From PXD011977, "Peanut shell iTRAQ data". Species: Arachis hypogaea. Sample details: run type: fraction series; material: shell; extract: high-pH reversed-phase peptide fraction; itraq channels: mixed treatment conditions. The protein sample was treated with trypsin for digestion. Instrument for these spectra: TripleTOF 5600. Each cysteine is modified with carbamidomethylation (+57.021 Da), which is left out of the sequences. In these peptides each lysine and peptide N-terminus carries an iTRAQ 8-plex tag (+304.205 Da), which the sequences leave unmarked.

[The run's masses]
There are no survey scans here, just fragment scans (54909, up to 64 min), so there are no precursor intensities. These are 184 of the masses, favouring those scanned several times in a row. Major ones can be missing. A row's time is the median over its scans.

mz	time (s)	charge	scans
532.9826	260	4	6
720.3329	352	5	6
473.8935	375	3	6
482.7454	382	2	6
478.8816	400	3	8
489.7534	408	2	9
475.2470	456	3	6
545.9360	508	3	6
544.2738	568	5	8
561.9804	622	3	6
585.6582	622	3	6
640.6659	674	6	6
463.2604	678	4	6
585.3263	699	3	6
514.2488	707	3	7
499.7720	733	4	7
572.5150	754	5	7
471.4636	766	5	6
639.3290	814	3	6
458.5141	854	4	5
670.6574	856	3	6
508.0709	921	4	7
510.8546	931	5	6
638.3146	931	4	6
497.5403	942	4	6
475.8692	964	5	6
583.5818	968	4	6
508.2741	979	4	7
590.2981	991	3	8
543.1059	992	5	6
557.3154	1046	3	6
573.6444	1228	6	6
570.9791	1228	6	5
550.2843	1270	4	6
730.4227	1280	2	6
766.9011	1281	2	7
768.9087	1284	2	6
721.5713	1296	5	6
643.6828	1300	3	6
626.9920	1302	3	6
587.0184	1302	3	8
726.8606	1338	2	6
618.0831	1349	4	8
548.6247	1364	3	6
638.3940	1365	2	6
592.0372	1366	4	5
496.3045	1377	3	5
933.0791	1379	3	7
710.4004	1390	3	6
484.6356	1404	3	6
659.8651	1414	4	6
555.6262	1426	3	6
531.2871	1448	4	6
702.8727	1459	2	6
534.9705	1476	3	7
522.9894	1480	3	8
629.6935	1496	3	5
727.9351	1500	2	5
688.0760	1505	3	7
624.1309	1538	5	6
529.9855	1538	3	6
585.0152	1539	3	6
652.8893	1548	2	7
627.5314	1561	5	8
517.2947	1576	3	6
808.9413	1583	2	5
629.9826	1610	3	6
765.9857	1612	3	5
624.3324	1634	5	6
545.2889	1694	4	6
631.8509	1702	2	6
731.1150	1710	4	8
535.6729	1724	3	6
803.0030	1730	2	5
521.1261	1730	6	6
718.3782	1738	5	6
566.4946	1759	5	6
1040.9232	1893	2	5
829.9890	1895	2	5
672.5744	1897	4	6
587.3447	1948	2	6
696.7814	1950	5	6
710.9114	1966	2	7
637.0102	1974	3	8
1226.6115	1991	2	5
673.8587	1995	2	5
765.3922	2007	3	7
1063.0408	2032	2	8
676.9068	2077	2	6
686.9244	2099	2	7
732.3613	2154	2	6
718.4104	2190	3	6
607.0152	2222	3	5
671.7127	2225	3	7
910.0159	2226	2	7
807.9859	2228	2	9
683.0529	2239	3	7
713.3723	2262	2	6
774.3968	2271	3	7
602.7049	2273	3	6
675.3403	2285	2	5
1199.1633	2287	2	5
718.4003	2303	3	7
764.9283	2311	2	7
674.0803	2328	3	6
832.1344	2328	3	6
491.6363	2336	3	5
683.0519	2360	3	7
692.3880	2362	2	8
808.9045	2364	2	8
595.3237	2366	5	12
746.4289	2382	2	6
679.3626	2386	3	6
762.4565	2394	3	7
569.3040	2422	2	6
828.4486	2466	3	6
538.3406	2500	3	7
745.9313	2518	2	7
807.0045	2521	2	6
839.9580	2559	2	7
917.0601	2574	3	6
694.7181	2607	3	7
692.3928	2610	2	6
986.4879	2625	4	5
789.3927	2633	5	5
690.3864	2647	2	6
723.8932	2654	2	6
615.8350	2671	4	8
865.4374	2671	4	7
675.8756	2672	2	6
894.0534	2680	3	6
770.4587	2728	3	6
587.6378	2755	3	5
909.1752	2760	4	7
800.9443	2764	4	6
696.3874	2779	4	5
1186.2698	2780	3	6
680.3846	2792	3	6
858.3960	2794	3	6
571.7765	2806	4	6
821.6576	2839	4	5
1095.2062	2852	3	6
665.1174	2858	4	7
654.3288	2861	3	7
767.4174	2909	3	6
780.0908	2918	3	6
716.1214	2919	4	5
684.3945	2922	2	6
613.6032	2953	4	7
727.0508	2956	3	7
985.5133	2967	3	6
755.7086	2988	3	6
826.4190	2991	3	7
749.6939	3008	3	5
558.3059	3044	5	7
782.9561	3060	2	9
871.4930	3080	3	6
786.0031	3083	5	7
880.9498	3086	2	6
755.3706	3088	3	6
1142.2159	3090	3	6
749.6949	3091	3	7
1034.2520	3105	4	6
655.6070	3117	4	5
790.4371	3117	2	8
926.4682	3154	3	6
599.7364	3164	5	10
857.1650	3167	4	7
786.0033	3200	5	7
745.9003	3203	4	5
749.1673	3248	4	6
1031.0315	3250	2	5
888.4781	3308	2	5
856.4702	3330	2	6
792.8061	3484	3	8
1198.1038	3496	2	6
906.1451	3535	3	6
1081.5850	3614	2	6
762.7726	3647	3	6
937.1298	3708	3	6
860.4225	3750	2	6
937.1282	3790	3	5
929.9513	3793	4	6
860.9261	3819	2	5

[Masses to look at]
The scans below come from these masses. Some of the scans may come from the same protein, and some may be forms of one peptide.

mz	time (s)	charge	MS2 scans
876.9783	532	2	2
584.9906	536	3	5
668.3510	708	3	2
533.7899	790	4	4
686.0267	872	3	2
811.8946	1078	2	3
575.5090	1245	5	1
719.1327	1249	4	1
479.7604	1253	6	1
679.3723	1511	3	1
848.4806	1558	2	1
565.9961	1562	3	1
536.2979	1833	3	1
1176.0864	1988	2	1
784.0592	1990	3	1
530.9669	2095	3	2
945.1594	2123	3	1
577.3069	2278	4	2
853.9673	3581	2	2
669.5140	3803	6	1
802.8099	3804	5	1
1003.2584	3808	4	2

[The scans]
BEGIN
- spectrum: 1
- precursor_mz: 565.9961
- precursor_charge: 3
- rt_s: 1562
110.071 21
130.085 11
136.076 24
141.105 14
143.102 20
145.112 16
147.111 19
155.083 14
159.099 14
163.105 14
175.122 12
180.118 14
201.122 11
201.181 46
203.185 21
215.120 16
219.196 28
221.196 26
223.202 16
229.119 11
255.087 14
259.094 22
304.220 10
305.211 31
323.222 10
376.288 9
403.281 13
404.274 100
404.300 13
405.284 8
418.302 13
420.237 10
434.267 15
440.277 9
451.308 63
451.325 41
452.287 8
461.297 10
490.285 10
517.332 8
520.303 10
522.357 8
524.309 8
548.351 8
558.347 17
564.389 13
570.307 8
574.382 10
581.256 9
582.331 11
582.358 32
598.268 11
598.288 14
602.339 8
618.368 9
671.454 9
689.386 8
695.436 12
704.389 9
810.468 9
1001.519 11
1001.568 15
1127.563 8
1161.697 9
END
Matches:
#1 VPGLTNDLMK: near certain
Source protein: a variant or close relative of FAM86 N-terminal domain-containing protein (Ahy_A06g027425, A0A445CNL7)
Annotation:
305.21,cleaved tag
376.29,a1
404.27,b1
451.33,y1
558.35,b3
582.36,y2
695.44,y3
810.47,y4
1001.57,b7

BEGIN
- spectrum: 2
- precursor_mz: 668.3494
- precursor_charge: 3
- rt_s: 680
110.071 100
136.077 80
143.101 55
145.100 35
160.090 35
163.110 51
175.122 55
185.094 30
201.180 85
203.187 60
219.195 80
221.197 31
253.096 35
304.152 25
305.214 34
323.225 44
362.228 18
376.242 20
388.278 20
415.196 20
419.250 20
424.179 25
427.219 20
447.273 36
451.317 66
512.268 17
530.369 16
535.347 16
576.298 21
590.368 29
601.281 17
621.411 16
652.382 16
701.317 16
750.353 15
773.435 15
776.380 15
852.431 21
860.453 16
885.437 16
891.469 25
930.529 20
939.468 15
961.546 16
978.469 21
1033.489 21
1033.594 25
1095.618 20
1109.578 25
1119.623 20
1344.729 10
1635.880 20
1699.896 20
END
Matches: not identified

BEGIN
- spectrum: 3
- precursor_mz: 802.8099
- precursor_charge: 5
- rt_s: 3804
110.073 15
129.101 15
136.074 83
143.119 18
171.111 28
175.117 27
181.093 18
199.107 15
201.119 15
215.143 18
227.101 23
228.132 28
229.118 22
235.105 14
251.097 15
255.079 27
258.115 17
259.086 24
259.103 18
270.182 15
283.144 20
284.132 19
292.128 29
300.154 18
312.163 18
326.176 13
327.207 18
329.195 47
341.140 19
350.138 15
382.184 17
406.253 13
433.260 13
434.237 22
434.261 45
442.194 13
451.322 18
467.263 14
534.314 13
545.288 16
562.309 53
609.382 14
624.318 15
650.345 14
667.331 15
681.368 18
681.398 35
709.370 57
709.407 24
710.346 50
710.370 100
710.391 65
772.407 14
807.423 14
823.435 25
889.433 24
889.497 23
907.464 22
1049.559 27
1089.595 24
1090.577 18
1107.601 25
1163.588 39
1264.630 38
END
Matches:
#1 EQFPTLSYADFYQLAGVVAVEITGGPEIPFHPGR: very likely
Source protein: L-ascorbate peroxidase (Ahy_A03g016822, A0A445E4E5)
Annotation:
110.07,immonium H
136.07,immonium Y
171.11,int(VA)
175.12,y1
199.11,int(PT)
227.10,int(PE)
228.13,int(AGV)
229.12,int(VE)
235.11,int(YA)
270.18,int(VVA)
292.13,int(YQ)
300.15,int(AVE)
312.16,y3-NH3
329.20,y3
382.18,int(PFH)
406.25,a1
434.26,b1
534.31,a2
545.29,b2-NH3
562.31,b2
624.32,y12-NH3 2+
681.40,a3
709.37,b3
710.37,y6
907.46,b5
1049.56,y9
1089.60,b7-H2O
1090.58,b7-NH3
1107.60,b7
1163.59,y11
1264.63,y12

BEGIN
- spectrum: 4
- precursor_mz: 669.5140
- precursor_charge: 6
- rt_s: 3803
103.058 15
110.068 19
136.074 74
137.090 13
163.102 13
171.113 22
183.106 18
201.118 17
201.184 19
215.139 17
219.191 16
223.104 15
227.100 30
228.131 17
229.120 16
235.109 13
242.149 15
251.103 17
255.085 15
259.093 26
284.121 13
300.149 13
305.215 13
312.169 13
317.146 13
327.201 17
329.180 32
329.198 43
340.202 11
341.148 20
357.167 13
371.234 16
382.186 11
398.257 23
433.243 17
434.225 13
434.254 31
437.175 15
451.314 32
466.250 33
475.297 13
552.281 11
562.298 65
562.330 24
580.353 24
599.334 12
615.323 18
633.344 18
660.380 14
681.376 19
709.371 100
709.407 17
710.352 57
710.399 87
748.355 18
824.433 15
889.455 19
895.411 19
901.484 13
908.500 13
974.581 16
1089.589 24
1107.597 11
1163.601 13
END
Matches:
#1 EQFPTLSYADFYQLAGVVAVEITGGPEIPFHPGR at M+2: toss-up
Source protein: L-ascorbate peroxidase (Ahy_A03g016822, A0A445E4E5), if the peptide is right
Annotation:
136.07,immonium Y
242.15,int(LAG)
284.12,int(GPE)
312.17,y3-NH3
327.20,int(AGVV)
329.18,int(ITGG)
329.20,y3
382.19,int(PFH)
434.25,b1
466.25,y4
552.28,int(FYQL)
681.38,a3
709.37,b3
889.46,b5-H2O
1089.59,b7-H2O
1107.60,b7
1163.60,y11

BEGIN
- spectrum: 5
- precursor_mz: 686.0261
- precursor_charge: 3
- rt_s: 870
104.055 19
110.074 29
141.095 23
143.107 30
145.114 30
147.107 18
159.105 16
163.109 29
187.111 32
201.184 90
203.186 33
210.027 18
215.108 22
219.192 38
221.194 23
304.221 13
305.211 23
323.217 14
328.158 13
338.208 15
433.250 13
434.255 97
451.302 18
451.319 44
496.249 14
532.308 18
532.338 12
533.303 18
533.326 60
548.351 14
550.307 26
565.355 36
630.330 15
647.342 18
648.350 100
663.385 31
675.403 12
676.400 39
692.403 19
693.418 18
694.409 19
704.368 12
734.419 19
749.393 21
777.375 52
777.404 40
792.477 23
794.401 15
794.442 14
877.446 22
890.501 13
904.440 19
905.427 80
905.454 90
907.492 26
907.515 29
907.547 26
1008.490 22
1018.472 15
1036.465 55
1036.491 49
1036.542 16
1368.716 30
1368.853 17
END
Matches:
#1 EVDEQMIN(deam)VQNK: toss-up
#2 EVDEQMLN(deam)VQNK: toss-up
The sequence fits with Ile and with Leu.
Source protein: Tubulin beta chain (Ahy_A05g021967, A0A445CZ80)
Annotation (best match):
104.06,immonium M
305.21,cleaved tag
434.26,b1
451.32,y1
533.33,b2
565.36,y2
630.33,b3-H2O
648.35,b3
676.40,y3-NH3
693.42,y3
749.39,a4
777.40,b4
792.48,y4
890.50,y5-NH3
905.45,b5
907.52,y5
1008.49,a6
1018.47,b6-H2O
1036.49,b6

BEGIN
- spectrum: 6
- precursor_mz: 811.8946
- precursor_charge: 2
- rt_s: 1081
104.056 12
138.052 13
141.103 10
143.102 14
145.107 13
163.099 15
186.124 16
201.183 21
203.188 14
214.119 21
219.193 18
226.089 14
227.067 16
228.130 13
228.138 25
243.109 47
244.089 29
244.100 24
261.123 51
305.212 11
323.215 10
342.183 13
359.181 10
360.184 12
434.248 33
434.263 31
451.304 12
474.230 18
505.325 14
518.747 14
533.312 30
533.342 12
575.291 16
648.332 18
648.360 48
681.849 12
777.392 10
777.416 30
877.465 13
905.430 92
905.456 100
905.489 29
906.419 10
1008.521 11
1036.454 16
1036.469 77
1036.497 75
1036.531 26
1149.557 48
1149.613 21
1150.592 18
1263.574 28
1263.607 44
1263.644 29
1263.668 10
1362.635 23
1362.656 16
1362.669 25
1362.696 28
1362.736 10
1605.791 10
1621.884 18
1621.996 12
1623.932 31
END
Matches:
#1 EVDEQMINVQN: toss-up
#2 EVDEQMLNVQN: toss-up
The sequence fits with Ile and with Leu.
Source protein: Tubulin beta chain (Ahy_A05g021967, A0A445CZ80)
Annotation (best match):
243.11,y2-H2O
244.09,y2-NH3
261.12,y2
305.21,cleaved tag
360.18,y3
434.25,b1
474.23,y4
505.33,a2
648.36,b3
777.39,b4
905.46,b5
1036.50,b6
1149.56,b7
1263.61,b8
1362.70,b9

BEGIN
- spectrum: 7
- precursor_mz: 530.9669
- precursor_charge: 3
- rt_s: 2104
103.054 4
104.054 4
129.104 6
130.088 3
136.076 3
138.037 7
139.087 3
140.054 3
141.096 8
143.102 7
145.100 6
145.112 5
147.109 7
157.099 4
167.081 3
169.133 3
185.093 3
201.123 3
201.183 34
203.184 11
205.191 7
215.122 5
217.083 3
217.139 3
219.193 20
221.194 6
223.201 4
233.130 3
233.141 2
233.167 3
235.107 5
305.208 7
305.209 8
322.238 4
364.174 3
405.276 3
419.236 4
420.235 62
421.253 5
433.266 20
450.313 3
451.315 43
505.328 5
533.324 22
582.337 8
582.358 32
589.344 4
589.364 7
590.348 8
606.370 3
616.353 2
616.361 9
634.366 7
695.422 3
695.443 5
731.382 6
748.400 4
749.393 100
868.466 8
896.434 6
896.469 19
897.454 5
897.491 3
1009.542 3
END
Matches:
#1 DLTDFLMK: near certain
Source protein: Actin (Ahy_A05g023586, A0A445D3V7)
Annotation:
104.05,immonium M
305.21,cleaved tag
420.24,b1
451.32,y1
505.33,a2
533.32,b2
582.36,y2
606.37,a3
616.36,b3-H2O
634.37,b3
695.44,y3
731.38,b4-H2O
749.39,b4
868.47,a5
896.47,b5
1009.54,b6

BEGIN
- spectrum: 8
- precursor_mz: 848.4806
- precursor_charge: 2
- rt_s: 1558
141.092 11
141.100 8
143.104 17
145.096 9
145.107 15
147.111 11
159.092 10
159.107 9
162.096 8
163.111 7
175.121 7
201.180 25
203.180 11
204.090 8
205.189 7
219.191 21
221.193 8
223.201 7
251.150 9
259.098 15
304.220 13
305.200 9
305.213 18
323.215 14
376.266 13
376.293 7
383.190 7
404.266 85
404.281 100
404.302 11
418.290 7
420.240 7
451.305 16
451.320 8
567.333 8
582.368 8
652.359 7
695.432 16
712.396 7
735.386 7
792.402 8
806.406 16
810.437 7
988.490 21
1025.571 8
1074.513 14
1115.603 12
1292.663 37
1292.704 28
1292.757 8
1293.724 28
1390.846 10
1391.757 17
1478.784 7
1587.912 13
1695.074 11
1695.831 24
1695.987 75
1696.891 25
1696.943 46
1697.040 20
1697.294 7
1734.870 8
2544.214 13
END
The same neutral mass as scan 1, in a different charge state and at about the same time. Recurring here: that scan's b1, y1, y2 and y3.
Matches:
#1 VPGLTNDLMK: very likely
Source protein: a variant or close relative of FAM86 N-terminal domain-containing protein (Ahy_A06g027425, A0A445CNL7)
Annotation:
305.21,cleaved tag
376.29,a1
404.28,b1
451.32,y1
582.37,y2
695.43,y3
1025.57,y6
1292.70,y9
1695.99,prec

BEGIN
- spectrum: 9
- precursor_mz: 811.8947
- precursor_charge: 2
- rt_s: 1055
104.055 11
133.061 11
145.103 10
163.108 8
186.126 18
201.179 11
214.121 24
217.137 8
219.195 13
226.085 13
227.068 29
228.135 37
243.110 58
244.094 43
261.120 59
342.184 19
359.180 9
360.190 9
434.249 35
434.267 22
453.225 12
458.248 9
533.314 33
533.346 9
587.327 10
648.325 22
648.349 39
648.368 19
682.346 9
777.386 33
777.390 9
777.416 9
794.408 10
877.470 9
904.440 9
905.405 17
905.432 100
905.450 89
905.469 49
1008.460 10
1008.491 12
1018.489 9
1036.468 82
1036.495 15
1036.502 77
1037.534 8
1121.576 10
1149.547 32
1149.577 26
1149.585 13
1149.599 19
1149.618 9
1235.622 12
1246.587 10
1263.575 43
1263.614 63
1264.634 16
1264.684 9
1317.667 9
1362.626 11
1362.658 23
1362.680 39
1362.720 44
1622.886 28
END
Matches:
#1 EVDEQMINVQN: toss-up
#2 EVDEQMLNVQN: toss-up
The sequence fits with Ile and with Leu.
Source protein: Tubulin beta chain (Ahy_A05g021967, A0A445CZ80)
Annotation (best match):
104.06,immonium M
133.06,y1
243.11,y2-H2O
244.09,y2-NH3
261.12,y2
360.19,y3
434.25,b1
533.31,b2
648.35,b3
777.39,b4
905.45,b5
1008.49,a6
1018.49,b6-H2O
1036.50,b6
1121.58,a7
1149.58,b7
1235.62,a8
1246.59,b8-NH3
1263.61,b8
1362.68,b9

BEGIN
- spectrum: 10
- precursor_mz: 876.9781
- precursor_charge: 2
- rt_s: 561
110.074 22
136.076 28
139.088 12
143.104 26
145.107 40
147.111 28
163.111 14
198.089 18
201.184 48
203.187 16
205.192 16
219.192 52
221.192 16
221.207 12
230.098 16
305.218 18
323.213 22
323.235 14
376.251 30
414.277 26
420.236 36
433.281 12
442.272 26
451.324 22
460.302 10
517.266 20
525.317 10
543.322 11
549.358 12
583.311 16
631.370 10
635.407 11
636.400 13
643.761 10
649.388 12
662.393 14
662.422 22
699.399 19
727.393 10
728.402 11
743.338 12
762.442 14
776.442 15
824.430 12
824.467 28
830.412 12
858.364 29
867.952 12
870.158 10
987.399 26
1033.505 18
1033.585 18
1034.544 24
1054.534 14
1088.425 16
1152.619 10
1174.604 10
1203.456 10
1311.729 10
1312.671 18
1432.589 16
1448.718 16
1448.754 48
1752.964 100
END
Matches:
#1 HTGVMVGMGQK: near certain
Source protein: Actin (Ahy_A05g023586, A0A445D3V7)
Annotation:
110.07,immonium H
414.28,a1
442.27,b1
451.32,y1
525.32,b2-H2O
543.32,b2
636.40,y3
699.40,b4
824.47,y5
1174.60,b9
1311.73,y10

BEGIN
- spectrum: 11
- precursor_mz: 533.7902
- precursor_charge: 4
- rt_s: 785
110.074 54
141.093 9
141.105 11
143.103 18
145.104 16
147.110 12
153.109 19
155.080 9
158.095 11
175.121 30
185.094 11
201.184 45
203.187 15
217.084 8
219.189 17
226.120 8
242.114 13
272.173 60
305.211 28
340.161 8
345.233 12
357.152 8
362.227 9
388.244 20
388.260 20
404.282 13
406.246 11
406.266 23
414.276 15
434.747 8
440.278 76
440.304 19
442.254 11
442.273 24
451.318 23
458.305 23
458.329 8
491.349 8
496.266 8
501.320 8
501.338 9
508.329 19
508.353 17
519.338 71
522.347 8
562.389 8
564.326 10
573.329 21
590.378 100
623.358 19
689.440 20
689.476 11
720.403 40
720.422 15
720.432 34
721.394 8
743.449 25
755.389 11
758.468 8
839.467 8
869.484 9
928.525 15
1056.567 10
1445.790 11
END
Matches:
#1 HPSELAHGANAGLDIAVR: near certain
Source protein: L-ascorbate peroxidase (Ahy_A03g016822, A0A445E4E5)
Annotation:
110.07,immonium H
158.10,y1-NH3
175.12,y1
305.21,cleaved tag
414.28,a1
434.75,b5 2+
442.27,b1
458.31,y4
573.33,y5
743.45,y7
755.39,b4
928.53,y9
1056.57,y11

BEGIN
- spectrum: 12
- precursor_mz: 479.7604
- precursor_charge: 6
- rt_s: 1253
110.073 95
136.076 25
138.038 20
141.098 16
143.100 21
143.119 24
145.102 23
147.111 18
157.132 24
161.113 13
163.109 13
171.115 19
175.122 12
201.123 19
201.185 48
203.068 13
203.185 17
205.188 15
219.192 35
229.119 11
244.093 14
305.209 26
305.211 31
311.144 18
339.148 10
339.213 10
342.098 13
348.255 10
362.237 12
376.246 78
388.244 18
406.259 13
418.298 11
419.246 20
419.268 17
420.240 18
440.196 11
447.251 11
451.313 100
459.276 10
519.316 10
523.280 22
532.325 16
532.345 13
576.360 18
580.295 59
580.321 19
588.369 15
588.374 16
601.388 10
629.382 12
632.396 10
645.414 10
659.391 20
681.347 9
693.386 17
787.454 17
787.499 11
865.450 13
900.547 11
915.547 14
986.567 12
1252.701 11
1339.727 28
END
Matches:
#1 AM(ox)GLSDQDIVALSGGHTLGAAHK: very likely
Source protein: L-ascorbate peroxidase (Ahy_A03g016822, A0A445E4E5)
Annotation:
110.07,immonium H
305.21,cleaved tag
348.26,a1
376.25,b1
447.25,y11 3+
451.31,y1
523.28,b2
580.30,b3
588.37,y2
693.39,b4
787.45,y5
900.55,y6
1252.70,y10
1339.73,y11

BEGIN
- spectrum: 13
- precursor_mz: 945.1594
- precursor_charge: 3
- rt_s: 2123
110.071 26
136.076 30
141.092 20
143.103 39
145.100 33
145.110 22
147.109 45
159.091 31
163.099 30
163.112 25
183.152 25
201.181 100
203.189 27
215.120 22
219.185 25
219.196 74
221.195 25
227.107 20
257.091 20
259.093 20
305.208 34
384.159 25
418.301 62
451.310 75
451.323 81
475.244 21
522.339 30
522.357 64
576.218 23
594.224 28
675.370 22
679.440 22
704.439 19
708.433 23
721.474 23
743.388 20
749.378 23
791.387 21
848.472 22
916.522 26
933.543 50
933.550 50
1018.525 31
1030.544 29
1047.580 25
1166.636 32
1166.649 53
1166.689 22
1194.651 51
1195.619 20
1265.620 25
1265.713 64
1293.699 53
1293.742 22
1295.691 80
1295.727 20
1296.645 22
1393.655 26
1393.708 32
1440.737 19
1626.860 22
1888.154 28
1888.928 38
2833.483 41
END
Matches:
#1 IFRPDNFVFGQSGAGNNWAK: near certain
Source protein: Tubulin beta chain (Ahy_A05g021967, A0A445CZ80)
Annotation:
159.09,immonium W
418.30,b1
451.32,y1
522.36,y2
704.44,b3-NH3
708.43,y3
721.47,b3
916.52,b5-NH3
933.54,b5
1030.54,b6-NH3
1047.58,b6
1194.65,b7
1293.74,b8
1393.71,y11
2833.48,prec

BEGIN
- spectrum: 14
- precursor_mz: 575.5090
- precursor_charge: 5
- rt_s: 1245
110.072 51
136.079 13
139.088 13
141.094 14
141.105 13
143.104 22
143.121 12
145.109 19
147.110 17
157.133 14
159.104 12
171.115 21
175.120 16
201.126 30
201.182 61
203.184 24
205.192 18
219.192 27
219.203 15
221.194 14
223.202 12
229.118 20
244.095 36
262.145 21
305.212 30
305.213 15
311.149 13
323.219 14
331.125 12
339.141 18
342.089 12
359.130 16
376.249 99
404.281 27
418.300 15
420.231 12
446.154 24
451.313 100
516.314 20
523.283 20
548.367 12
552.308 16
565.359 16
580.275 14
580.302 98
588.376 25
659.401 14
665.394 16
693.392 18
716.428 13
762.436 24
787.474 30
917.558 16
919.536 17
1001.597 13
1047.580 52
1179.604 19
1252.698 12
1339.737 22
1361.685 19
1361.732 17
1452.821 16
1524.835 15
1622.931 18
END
Same neutral mass as scan 12, in a different charge state and at about the same time. Recurring here: scan 12's b1, b2, b3, b4, y1, y2, y10 and y11.
Matches:
#1 AM(ox)GLSDQDIVALSGGHTLGAAHK: near certain
Source protein: L-ascorbate peroxidase (Ahy_A03g016822, A0A445E4E5)
Annotation:
110.07,immonium H
229.12,int(DI)
305.21,cleaved tag
331.13,int(SDQ)
339.14,int(SGGH)
376.25,b1
446.15,int(SDQD)
451.31,y1
523.28,b2
552.31,a3
580.30,b3
588.38,y2
665.39,a4
693.39,b4
716.43,b5-CH4SO
762.44,y13 2+
787.47,y5
1001.60,y7
1047.58,y18 2+
1252.70,y10
1339.74,y11
1452.82,y12
1622.93,y14

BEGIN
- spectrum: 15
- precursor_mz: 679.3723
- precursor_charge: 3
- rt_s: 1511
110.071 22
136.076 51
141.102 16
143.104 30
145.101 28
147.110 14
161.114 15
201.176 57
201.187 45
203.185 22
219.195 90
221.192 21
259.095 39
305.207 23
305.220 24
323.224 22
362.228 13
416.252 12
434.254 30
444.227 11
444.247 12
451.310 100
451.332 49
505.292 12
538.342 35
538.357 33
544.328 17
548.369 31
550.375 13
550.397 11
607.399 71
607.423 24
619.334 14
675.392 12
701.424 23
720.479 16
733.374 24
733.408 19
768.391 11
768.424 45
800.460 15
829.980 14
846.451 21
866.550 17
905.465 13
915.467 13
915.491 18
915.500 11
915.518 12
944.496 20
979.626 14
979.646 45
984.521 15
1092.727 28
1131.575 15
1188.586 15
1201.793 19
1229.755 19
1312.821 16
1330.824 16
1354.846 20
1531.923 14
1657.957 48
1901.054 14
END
Matches:
#1 FTSQFSEGQLGVK: near certain
Source protein: phenylalanine--tRNA ligase (Ahy_A04g018428, A0A444ZLT3)
Annotation:
451.31,y1
550.40,y2
607.40,y3
720.48,y4
733.41,y11-H2O 2+
768.42,b4
915.49,b5
984.52,b6-H2O
1131.58,b7
1188.59,b8

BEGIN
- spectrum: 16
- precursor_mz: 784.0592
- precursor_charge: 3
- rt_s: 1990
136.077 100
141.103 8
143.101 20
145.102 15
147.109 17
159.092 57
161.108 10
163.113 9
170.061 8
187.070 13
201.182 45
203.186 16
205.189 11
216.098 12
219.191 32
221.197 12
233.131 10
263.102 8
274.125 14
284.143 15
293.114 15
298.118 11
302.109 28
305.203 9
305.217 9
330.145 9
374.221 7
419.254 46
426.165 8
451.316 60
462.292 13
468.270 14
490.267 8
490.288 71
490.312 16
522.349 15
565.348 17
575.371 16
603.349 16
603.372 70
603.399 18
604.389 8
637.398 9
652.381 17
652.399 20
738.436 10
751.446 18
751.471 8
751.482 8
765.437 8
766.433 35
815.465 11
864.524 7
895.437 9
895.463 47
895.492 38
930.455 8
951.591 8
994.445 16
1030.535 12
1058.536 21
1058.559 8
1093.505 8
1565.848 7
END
Matches:
#1 NAIYEYFDTNYSNK: near certain
Source protein: phenylalanine--tRNA ligase (Ahy_A04g018428, A0A444ZLT3)
Annotation:
136.08,immonium Y
216.10,int(TN)
263.10,int(FD)
419.25,b1
426.17,int(YFD)
451.32,y1
462.29,a2
490.29,b2
565.35,y2
575.37,a3
603.37,b3
652.40,y3
738.44,a4
766.43,b4
815.47,y4
895.49,b5
1030.54,y6
1058.54,b6

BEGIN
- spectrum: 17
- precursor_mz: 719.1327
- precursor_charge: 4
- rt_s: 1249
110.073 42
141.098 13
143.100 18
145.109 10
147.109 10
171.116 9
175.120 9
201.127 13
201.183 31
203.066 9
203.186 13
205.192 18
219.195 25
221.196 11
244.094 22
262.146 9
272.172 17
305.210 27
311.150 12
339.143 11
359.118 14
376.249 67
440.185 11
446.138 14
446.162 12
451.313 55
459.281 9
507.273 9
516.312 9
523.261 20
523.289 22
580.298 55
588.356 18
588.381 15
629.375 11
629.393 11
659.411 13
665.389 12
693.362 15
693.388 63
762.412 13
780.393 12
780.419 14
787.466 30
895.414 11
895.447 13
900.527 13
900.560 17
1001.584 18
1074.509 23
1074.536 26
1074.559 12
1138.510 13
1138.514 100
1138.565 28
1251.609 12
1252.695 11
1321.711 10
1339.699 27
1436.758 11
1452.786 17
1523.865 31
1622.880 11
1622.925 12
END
The same neutral mass as scan 14, in a different charge state and at about the same time. Shared peaks include scan 14's b2, b3, b4, y1, y2, y5, y10 and y14.
Matches:
#1 AM(ox)GLSDQDIVALSGGHTLGAAHK: near certain
Source protein: L-ascorbate peroxidase (Ahy_A03g016822, A0A445E4E5)
Annotation:
110.07,immonium H
203.07,int(SD)
244.09,int(DQ)
305.21,cleaved tag
339.14,int(SGGH)
359.12,int(DQD)
376.25,b1
451.31,y1
523.29,b2
580.30,b3
588.38,y2
629.39,b4-CH4SO
659.41,y3
665.39,a4
693.39,b4
762.41,b5-H2O
780.42,b5
787.47,y5
895.45,b6
900.56,y6
1074.54,b8-CH4SO
1138.51,b8
1251.61,b9
1252.70,y10
1321.71,y11-H2O
1523.87,y13
1622.93,y14

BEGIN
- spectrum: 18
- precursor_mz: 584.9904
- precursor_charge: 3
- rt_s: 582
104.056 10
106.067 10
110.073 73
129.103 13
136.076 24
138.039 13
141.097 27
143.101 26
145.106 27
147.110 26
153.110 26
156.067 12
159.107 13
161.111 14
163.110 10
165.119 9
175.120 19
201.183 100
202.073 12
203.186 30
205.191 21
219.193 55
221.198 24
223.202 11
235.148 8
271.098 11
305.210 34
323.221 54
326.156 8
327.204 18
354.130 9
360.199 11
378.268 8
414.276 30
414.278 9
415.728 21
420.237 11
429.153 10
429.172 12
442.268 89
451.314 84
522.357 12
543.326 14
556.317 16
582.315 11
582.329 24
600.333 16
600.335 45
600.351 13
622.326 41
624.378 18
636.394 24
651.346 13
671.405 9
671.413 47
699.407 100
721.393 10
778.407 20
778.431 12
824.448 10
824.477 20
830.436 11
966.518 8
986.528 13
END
The same neutral mass as scan 10, in a different charge state and at about the same time. The peaks in common include scan 10's b1, b2, b4, y1, y3 and y5.
Matches:
#1 HTGVMVGMGQK: near certain
Source protein: Actin (Ahy_A05g023586, A0A445D3V7)
Annotation:
104.06,immonium M
110.07,immonium H
305.21,cleaved tag
414.28,a1
415.73,b5 2+
442.27,b1
451.31,y1
543.33,b2
582.33,b3-H2O
600.34,b3
636.39,y3
671.41,a4
699.41,b4
824.45,y5
830.44,b5
986.53,b7

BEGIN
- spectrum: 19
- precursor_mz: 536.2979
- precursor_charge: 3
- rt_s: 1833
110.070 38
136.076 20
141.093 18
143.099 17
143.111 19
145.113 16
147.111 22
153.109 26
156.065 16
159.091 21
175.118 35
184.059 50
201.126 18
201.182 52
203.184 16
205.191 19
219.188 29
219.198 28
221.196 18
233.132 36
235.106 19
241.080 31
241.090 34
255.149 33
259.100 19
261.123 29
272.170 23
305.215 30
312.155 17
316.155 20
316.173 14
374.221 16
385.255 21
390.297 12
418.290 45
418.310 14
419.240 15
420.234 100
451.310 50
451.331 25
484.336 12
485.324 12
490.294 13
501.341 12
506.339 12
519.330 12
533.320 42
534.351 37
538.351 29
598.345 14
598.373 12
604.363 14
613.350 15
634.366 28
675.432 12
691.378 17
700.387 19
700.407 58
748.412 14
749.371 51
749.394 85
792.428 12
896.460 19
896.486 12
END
Relative to scan 7, the neutral mass is about 15.99 Da heavier. Shared peaks include that scan's b1, b2, b3, b4, b5 and y1. Moved by the same mass: that scan's y2 to 598.35.
Matches:
#1 DLTDFLM(ox)K: near certain
Source protein: Actin (Ahy_A05g023586, A0A445D3V7)
Annotation:
420.23,b1
451.31,y1
533.32,b2
534.35,y2-CH4SO
598.35,y2
634.37,b3
749.39,b4
896.46,b5

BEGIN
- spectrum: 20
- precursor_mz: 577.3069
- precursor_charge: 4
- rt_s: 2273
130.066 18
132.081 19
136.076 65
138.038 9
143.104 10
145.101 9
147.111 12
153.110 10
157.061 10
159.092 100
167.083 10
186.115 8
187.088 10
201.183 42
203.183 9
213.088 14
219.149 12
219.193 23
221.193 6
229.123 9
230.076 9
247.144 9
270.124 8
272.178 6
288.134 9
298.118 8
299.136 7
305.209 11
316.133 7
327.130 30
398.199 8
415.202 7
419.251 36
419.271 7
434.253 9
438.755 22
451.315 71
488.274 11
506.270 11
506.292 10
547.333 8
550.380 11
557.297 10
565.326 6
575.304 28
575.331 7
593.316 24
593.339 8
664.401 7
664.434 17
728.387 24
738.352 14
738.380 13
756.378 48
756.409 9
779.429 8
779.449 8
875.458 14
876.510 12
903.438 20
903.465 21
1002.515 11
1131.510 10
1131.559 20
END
Matches:
#1 NSSYFVEWIPN(deam)NVK: very likely
#2 NSSYFVEWIPNN(deam)VK: long shot
The doubt is over which residue is modified.
Source protein: Tubulin beta chain (Ahy_A05g021967, A0A445CZ80)
Annotation (best match):
136.08,immonium Y
159.09,immonium W
219.15,int(FV-CO)
230.08,int(N(deam)N)
247.14,int(FV)
305.21,cleaved tag
327.13,int(PN(deam)N)
419.25,b1
438.76,y5 2+
451.32,y1
488.27,b2-H2O
506.29,b2
550.38,y2
565.33,a3
575.30,b3-H2O
593.32,b3
664.43,y3
728.39,a4
738.38,b4-H2O
756.38,b4
779.45,y4
876.51,y5
903.44,b5
1002.52,b6
1131.56,b7

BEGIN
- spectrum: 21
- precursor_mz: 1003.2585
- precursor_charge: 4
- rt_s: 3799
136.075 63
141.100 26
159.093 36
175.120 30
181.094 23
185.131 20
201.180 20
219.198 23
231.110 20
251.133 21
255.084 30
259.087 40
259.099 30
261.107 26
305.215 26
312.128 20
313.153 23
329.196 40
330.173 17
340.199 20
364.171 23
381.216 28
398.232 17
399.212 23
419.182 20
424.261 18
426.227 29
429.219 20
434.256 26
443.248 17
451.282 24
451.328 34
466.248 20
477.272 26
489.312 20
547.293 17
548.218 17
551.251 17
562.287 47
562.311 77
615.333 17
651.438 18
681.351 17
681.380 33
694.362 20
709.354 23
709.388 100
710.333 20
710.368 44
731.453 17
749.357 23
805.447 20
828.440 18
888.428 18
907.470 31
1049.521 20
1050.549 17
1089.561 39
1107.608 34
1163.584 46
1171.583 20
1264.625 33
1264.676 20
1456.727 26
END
Same neutral mass as scan 3, in a different charge state and at about the same time. Recurring here: that scan's b2, b5, b7, y1, y3, y6, y11 and y12.
Matches:
#1 EQFPTLSYADFYQLAGVVAVEITGGPEIPFHPGR: very likely
Source protein: L-ascorbate peroxidase (Ahy_A03g016822, A0A445E4E5)
Annotation:
136.08,immonium Y
175.12,y1
305.22,cleaved tag
313.15,int(TGGP)
329.20,y3
434.26,b1
443.25,int(VEIT)
466.25,y4
562.29,int(PTLSY)
562.31,b2
681.38,a3
709.39,b3
710.37,y6
907.47,b5
1089.56,y10-NH3
1107.61,b7
1163.58,y11
1264.63,y12
1456.73,b10

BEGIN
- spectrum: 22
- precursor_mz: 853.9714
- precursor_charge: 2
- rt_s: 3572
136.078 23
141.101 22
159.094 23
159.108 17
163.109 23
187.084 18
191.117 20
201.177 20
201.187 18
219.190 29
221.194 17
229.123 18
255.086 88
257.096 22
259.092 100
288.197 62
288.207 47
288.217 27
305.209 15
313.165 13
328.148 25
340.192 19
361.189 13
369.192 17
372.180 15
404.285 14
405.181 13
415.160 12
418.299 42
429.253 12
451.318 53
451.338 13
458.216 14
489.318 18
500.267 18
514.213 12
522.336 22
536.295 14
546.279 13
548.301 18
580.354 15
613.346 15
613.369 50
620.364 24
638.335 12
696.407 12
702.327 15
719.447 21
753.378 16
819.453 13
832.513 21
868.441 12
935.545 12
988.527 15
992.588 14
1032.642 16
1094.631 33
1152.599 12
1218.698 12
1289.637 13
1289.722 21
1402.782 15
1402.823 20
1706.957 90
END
Matches:
#1 LAMVLFDIPDIR: very likely
Source protein: phenylalanine--tRNA ligase (Ahy_A04g018428, A0A444ZLT3)
Annotation:
288.21,y2
418.30,b1
613.37,y5
620.36,b3
719.45,b4
832.51,b5
988.53,y8
1094.63,b7

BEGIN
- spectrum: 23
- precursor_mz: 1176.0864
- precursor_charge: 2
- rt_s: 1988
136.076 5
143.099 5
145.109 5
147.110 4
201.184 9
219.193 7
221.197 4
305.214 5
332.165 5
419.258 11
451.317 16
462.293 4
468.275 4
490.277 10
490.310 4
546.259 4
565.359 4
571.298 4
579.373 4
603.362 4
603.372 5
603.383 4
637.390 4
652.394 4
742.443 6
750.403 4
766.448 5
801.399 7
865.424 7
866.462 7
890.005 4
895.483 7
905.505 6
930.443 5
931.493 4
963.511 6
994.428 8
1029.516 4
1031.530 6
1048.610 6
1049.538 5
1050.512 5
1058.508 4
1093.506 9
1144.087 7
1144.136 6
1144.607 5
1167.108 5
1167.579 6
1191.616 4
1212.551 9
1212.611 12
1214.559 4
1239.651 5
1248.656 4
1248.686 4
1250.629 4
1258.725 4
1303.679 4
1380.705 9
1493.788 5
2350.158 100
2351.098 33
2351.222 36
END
Matches:
#1 NAIYEYFDTNYSNK at M+1: toss-up
#2 NAIYEYFDTN(deam)YSNK: long shot
Either deamidation, or the instrument picked a heavier isotope.
Source protein: phenylalanine--tRNA ligase (Ahy_A04g018428, A0A444ZLT3)
Annotation (best match):
136.08,immonium Y
305.21,cleaved tag
419.26,b1
451.32,y1
462.29,a2
565.36,y2
603.37,b3
652.39,y3
766.45,b4
895.48,b5

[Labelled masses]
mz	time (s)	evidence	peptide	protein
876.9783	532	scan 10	HTGVMVGMGQK	Actin (A0A445D3V7)
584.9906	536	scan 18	HTGVMVGMGQK	Actin (A0A445D3V7)
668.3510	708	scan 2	no label	-
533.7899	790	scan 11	HPSELAHGANAGLDIAVR	L-ascorbate peroxidase (A0A445E4E5)
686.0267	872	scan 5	EVDEQMIN(deam)VQNK (I or L uncertain)	Tubulin beta chain (A0A445CZ80)
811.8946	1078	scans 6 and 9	EVDEQMINVQN (I or L uncertain)	Tubulin beta chain (A0A445CZ80)
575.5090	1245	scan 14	AM(ox)GLSDQDIVALSGGHTLGAAHK	L-ascorbate peroxidase (A0A445E4E5)
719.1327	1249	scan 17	AM(ox)GLSDQDIVALSGGHTLGAAHK	L-ascorbate peroxidase (A0A445E4E5)
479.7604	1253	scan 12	AM(ox)GLSDQDIVALSGGHTLGAAHK	L-ascorbate peroxidase (A0A445E4E5)
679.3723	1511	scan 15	FTSQFSEGQLGVK	phenylalanine--tRNA ligase (A0A444ZLT3)
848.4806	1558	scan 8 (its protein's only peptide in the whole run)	VPGLTNDLMK	a variant or close relative of FAM86 N-terminal domain-containing protein (A0A445CNL7) (rests on one peptide)
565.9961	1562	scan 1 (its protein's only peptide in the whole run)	VPGLTNDLMK	a variant or close relative of FAM86 N-terminal domain-containing protein (A0A445CNL7) (rests on one peptide)
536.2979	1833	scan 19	DLTDFLM(ox)K	Actin (A0A445D3V7)
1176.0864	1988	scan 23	NAIYEYFDTNYSNK at M+1 (uncertain)	phenylalanine--tRNA ligase (A0A444ZLT3)
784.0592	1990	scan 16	NAIYEYFDTNYSNK	phenylalanine--tRNA ligase (A0A444ZLT3)
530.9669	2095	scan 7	DLTDFLMK	Actin (A0A445D3V7)
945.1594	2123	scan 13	IFRPDNFVFGQSGAGNNWAK	Tubulin beta chain (A0A445CZ80)
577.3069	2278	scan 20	NSSYFVEWIPN(deam)NVK (site uncertain)	Tubulin beta chain (A0A445CZ80)
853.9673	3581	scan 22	LAMVLFDIPDIR	phenylalanine--tRNA ligase (A0A444ZLT3)
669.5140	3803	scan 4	EQFPTLSYADFYQLAGVVAVEITGGPEIPFHPGR at M+2 (uncertain)	L-ascorbate peroxidase (A0A445E4E5), if the peptide is right
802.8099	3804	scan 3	EQFPTLSYADFYQLAGVVAVEITGGPEIPFHPGR	L-ascorbate peroxidase (A0A445E4E5)
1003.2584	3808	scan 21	EQFPTLSYADFYQLAGVVAVEITGGPEIPFHPGR	L-ascorbate peroxidase (A0A445E4E5)

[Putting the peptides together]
- Scans 3, 11, 12, 14, 17 and 21: 3 peptides of L-ascorbate peroxidase (Ahy_A03g016822, A0A445E4E5). These scans cover residues 62-79, 86-119 and 148-170 of its 357 residues. Scan 4 may belong here too.
- Scans 5, 6, 9, 13 and 20: 4 peptides of Tubulin beta chain (Ahy_A05g021967, A0A445CZ80). These scans cover residues 84-103 and 325-350 of its 447 residues.
- Scans 7, 10, 18 and 19: 2 peptides of Actin (Ahy_A05g023586, A0A445D3V7). These scans cover residues 42-52 and 186-193 of its 377 residues.
- Scans 15, 16, 22 and 23: 3 peptides of phenylalanine--tRNA ligase (Ahy_A04g018428, A0A444ZLT3). These scans cover residues 107-120, 306-317 and 326-338 of its 433 residues.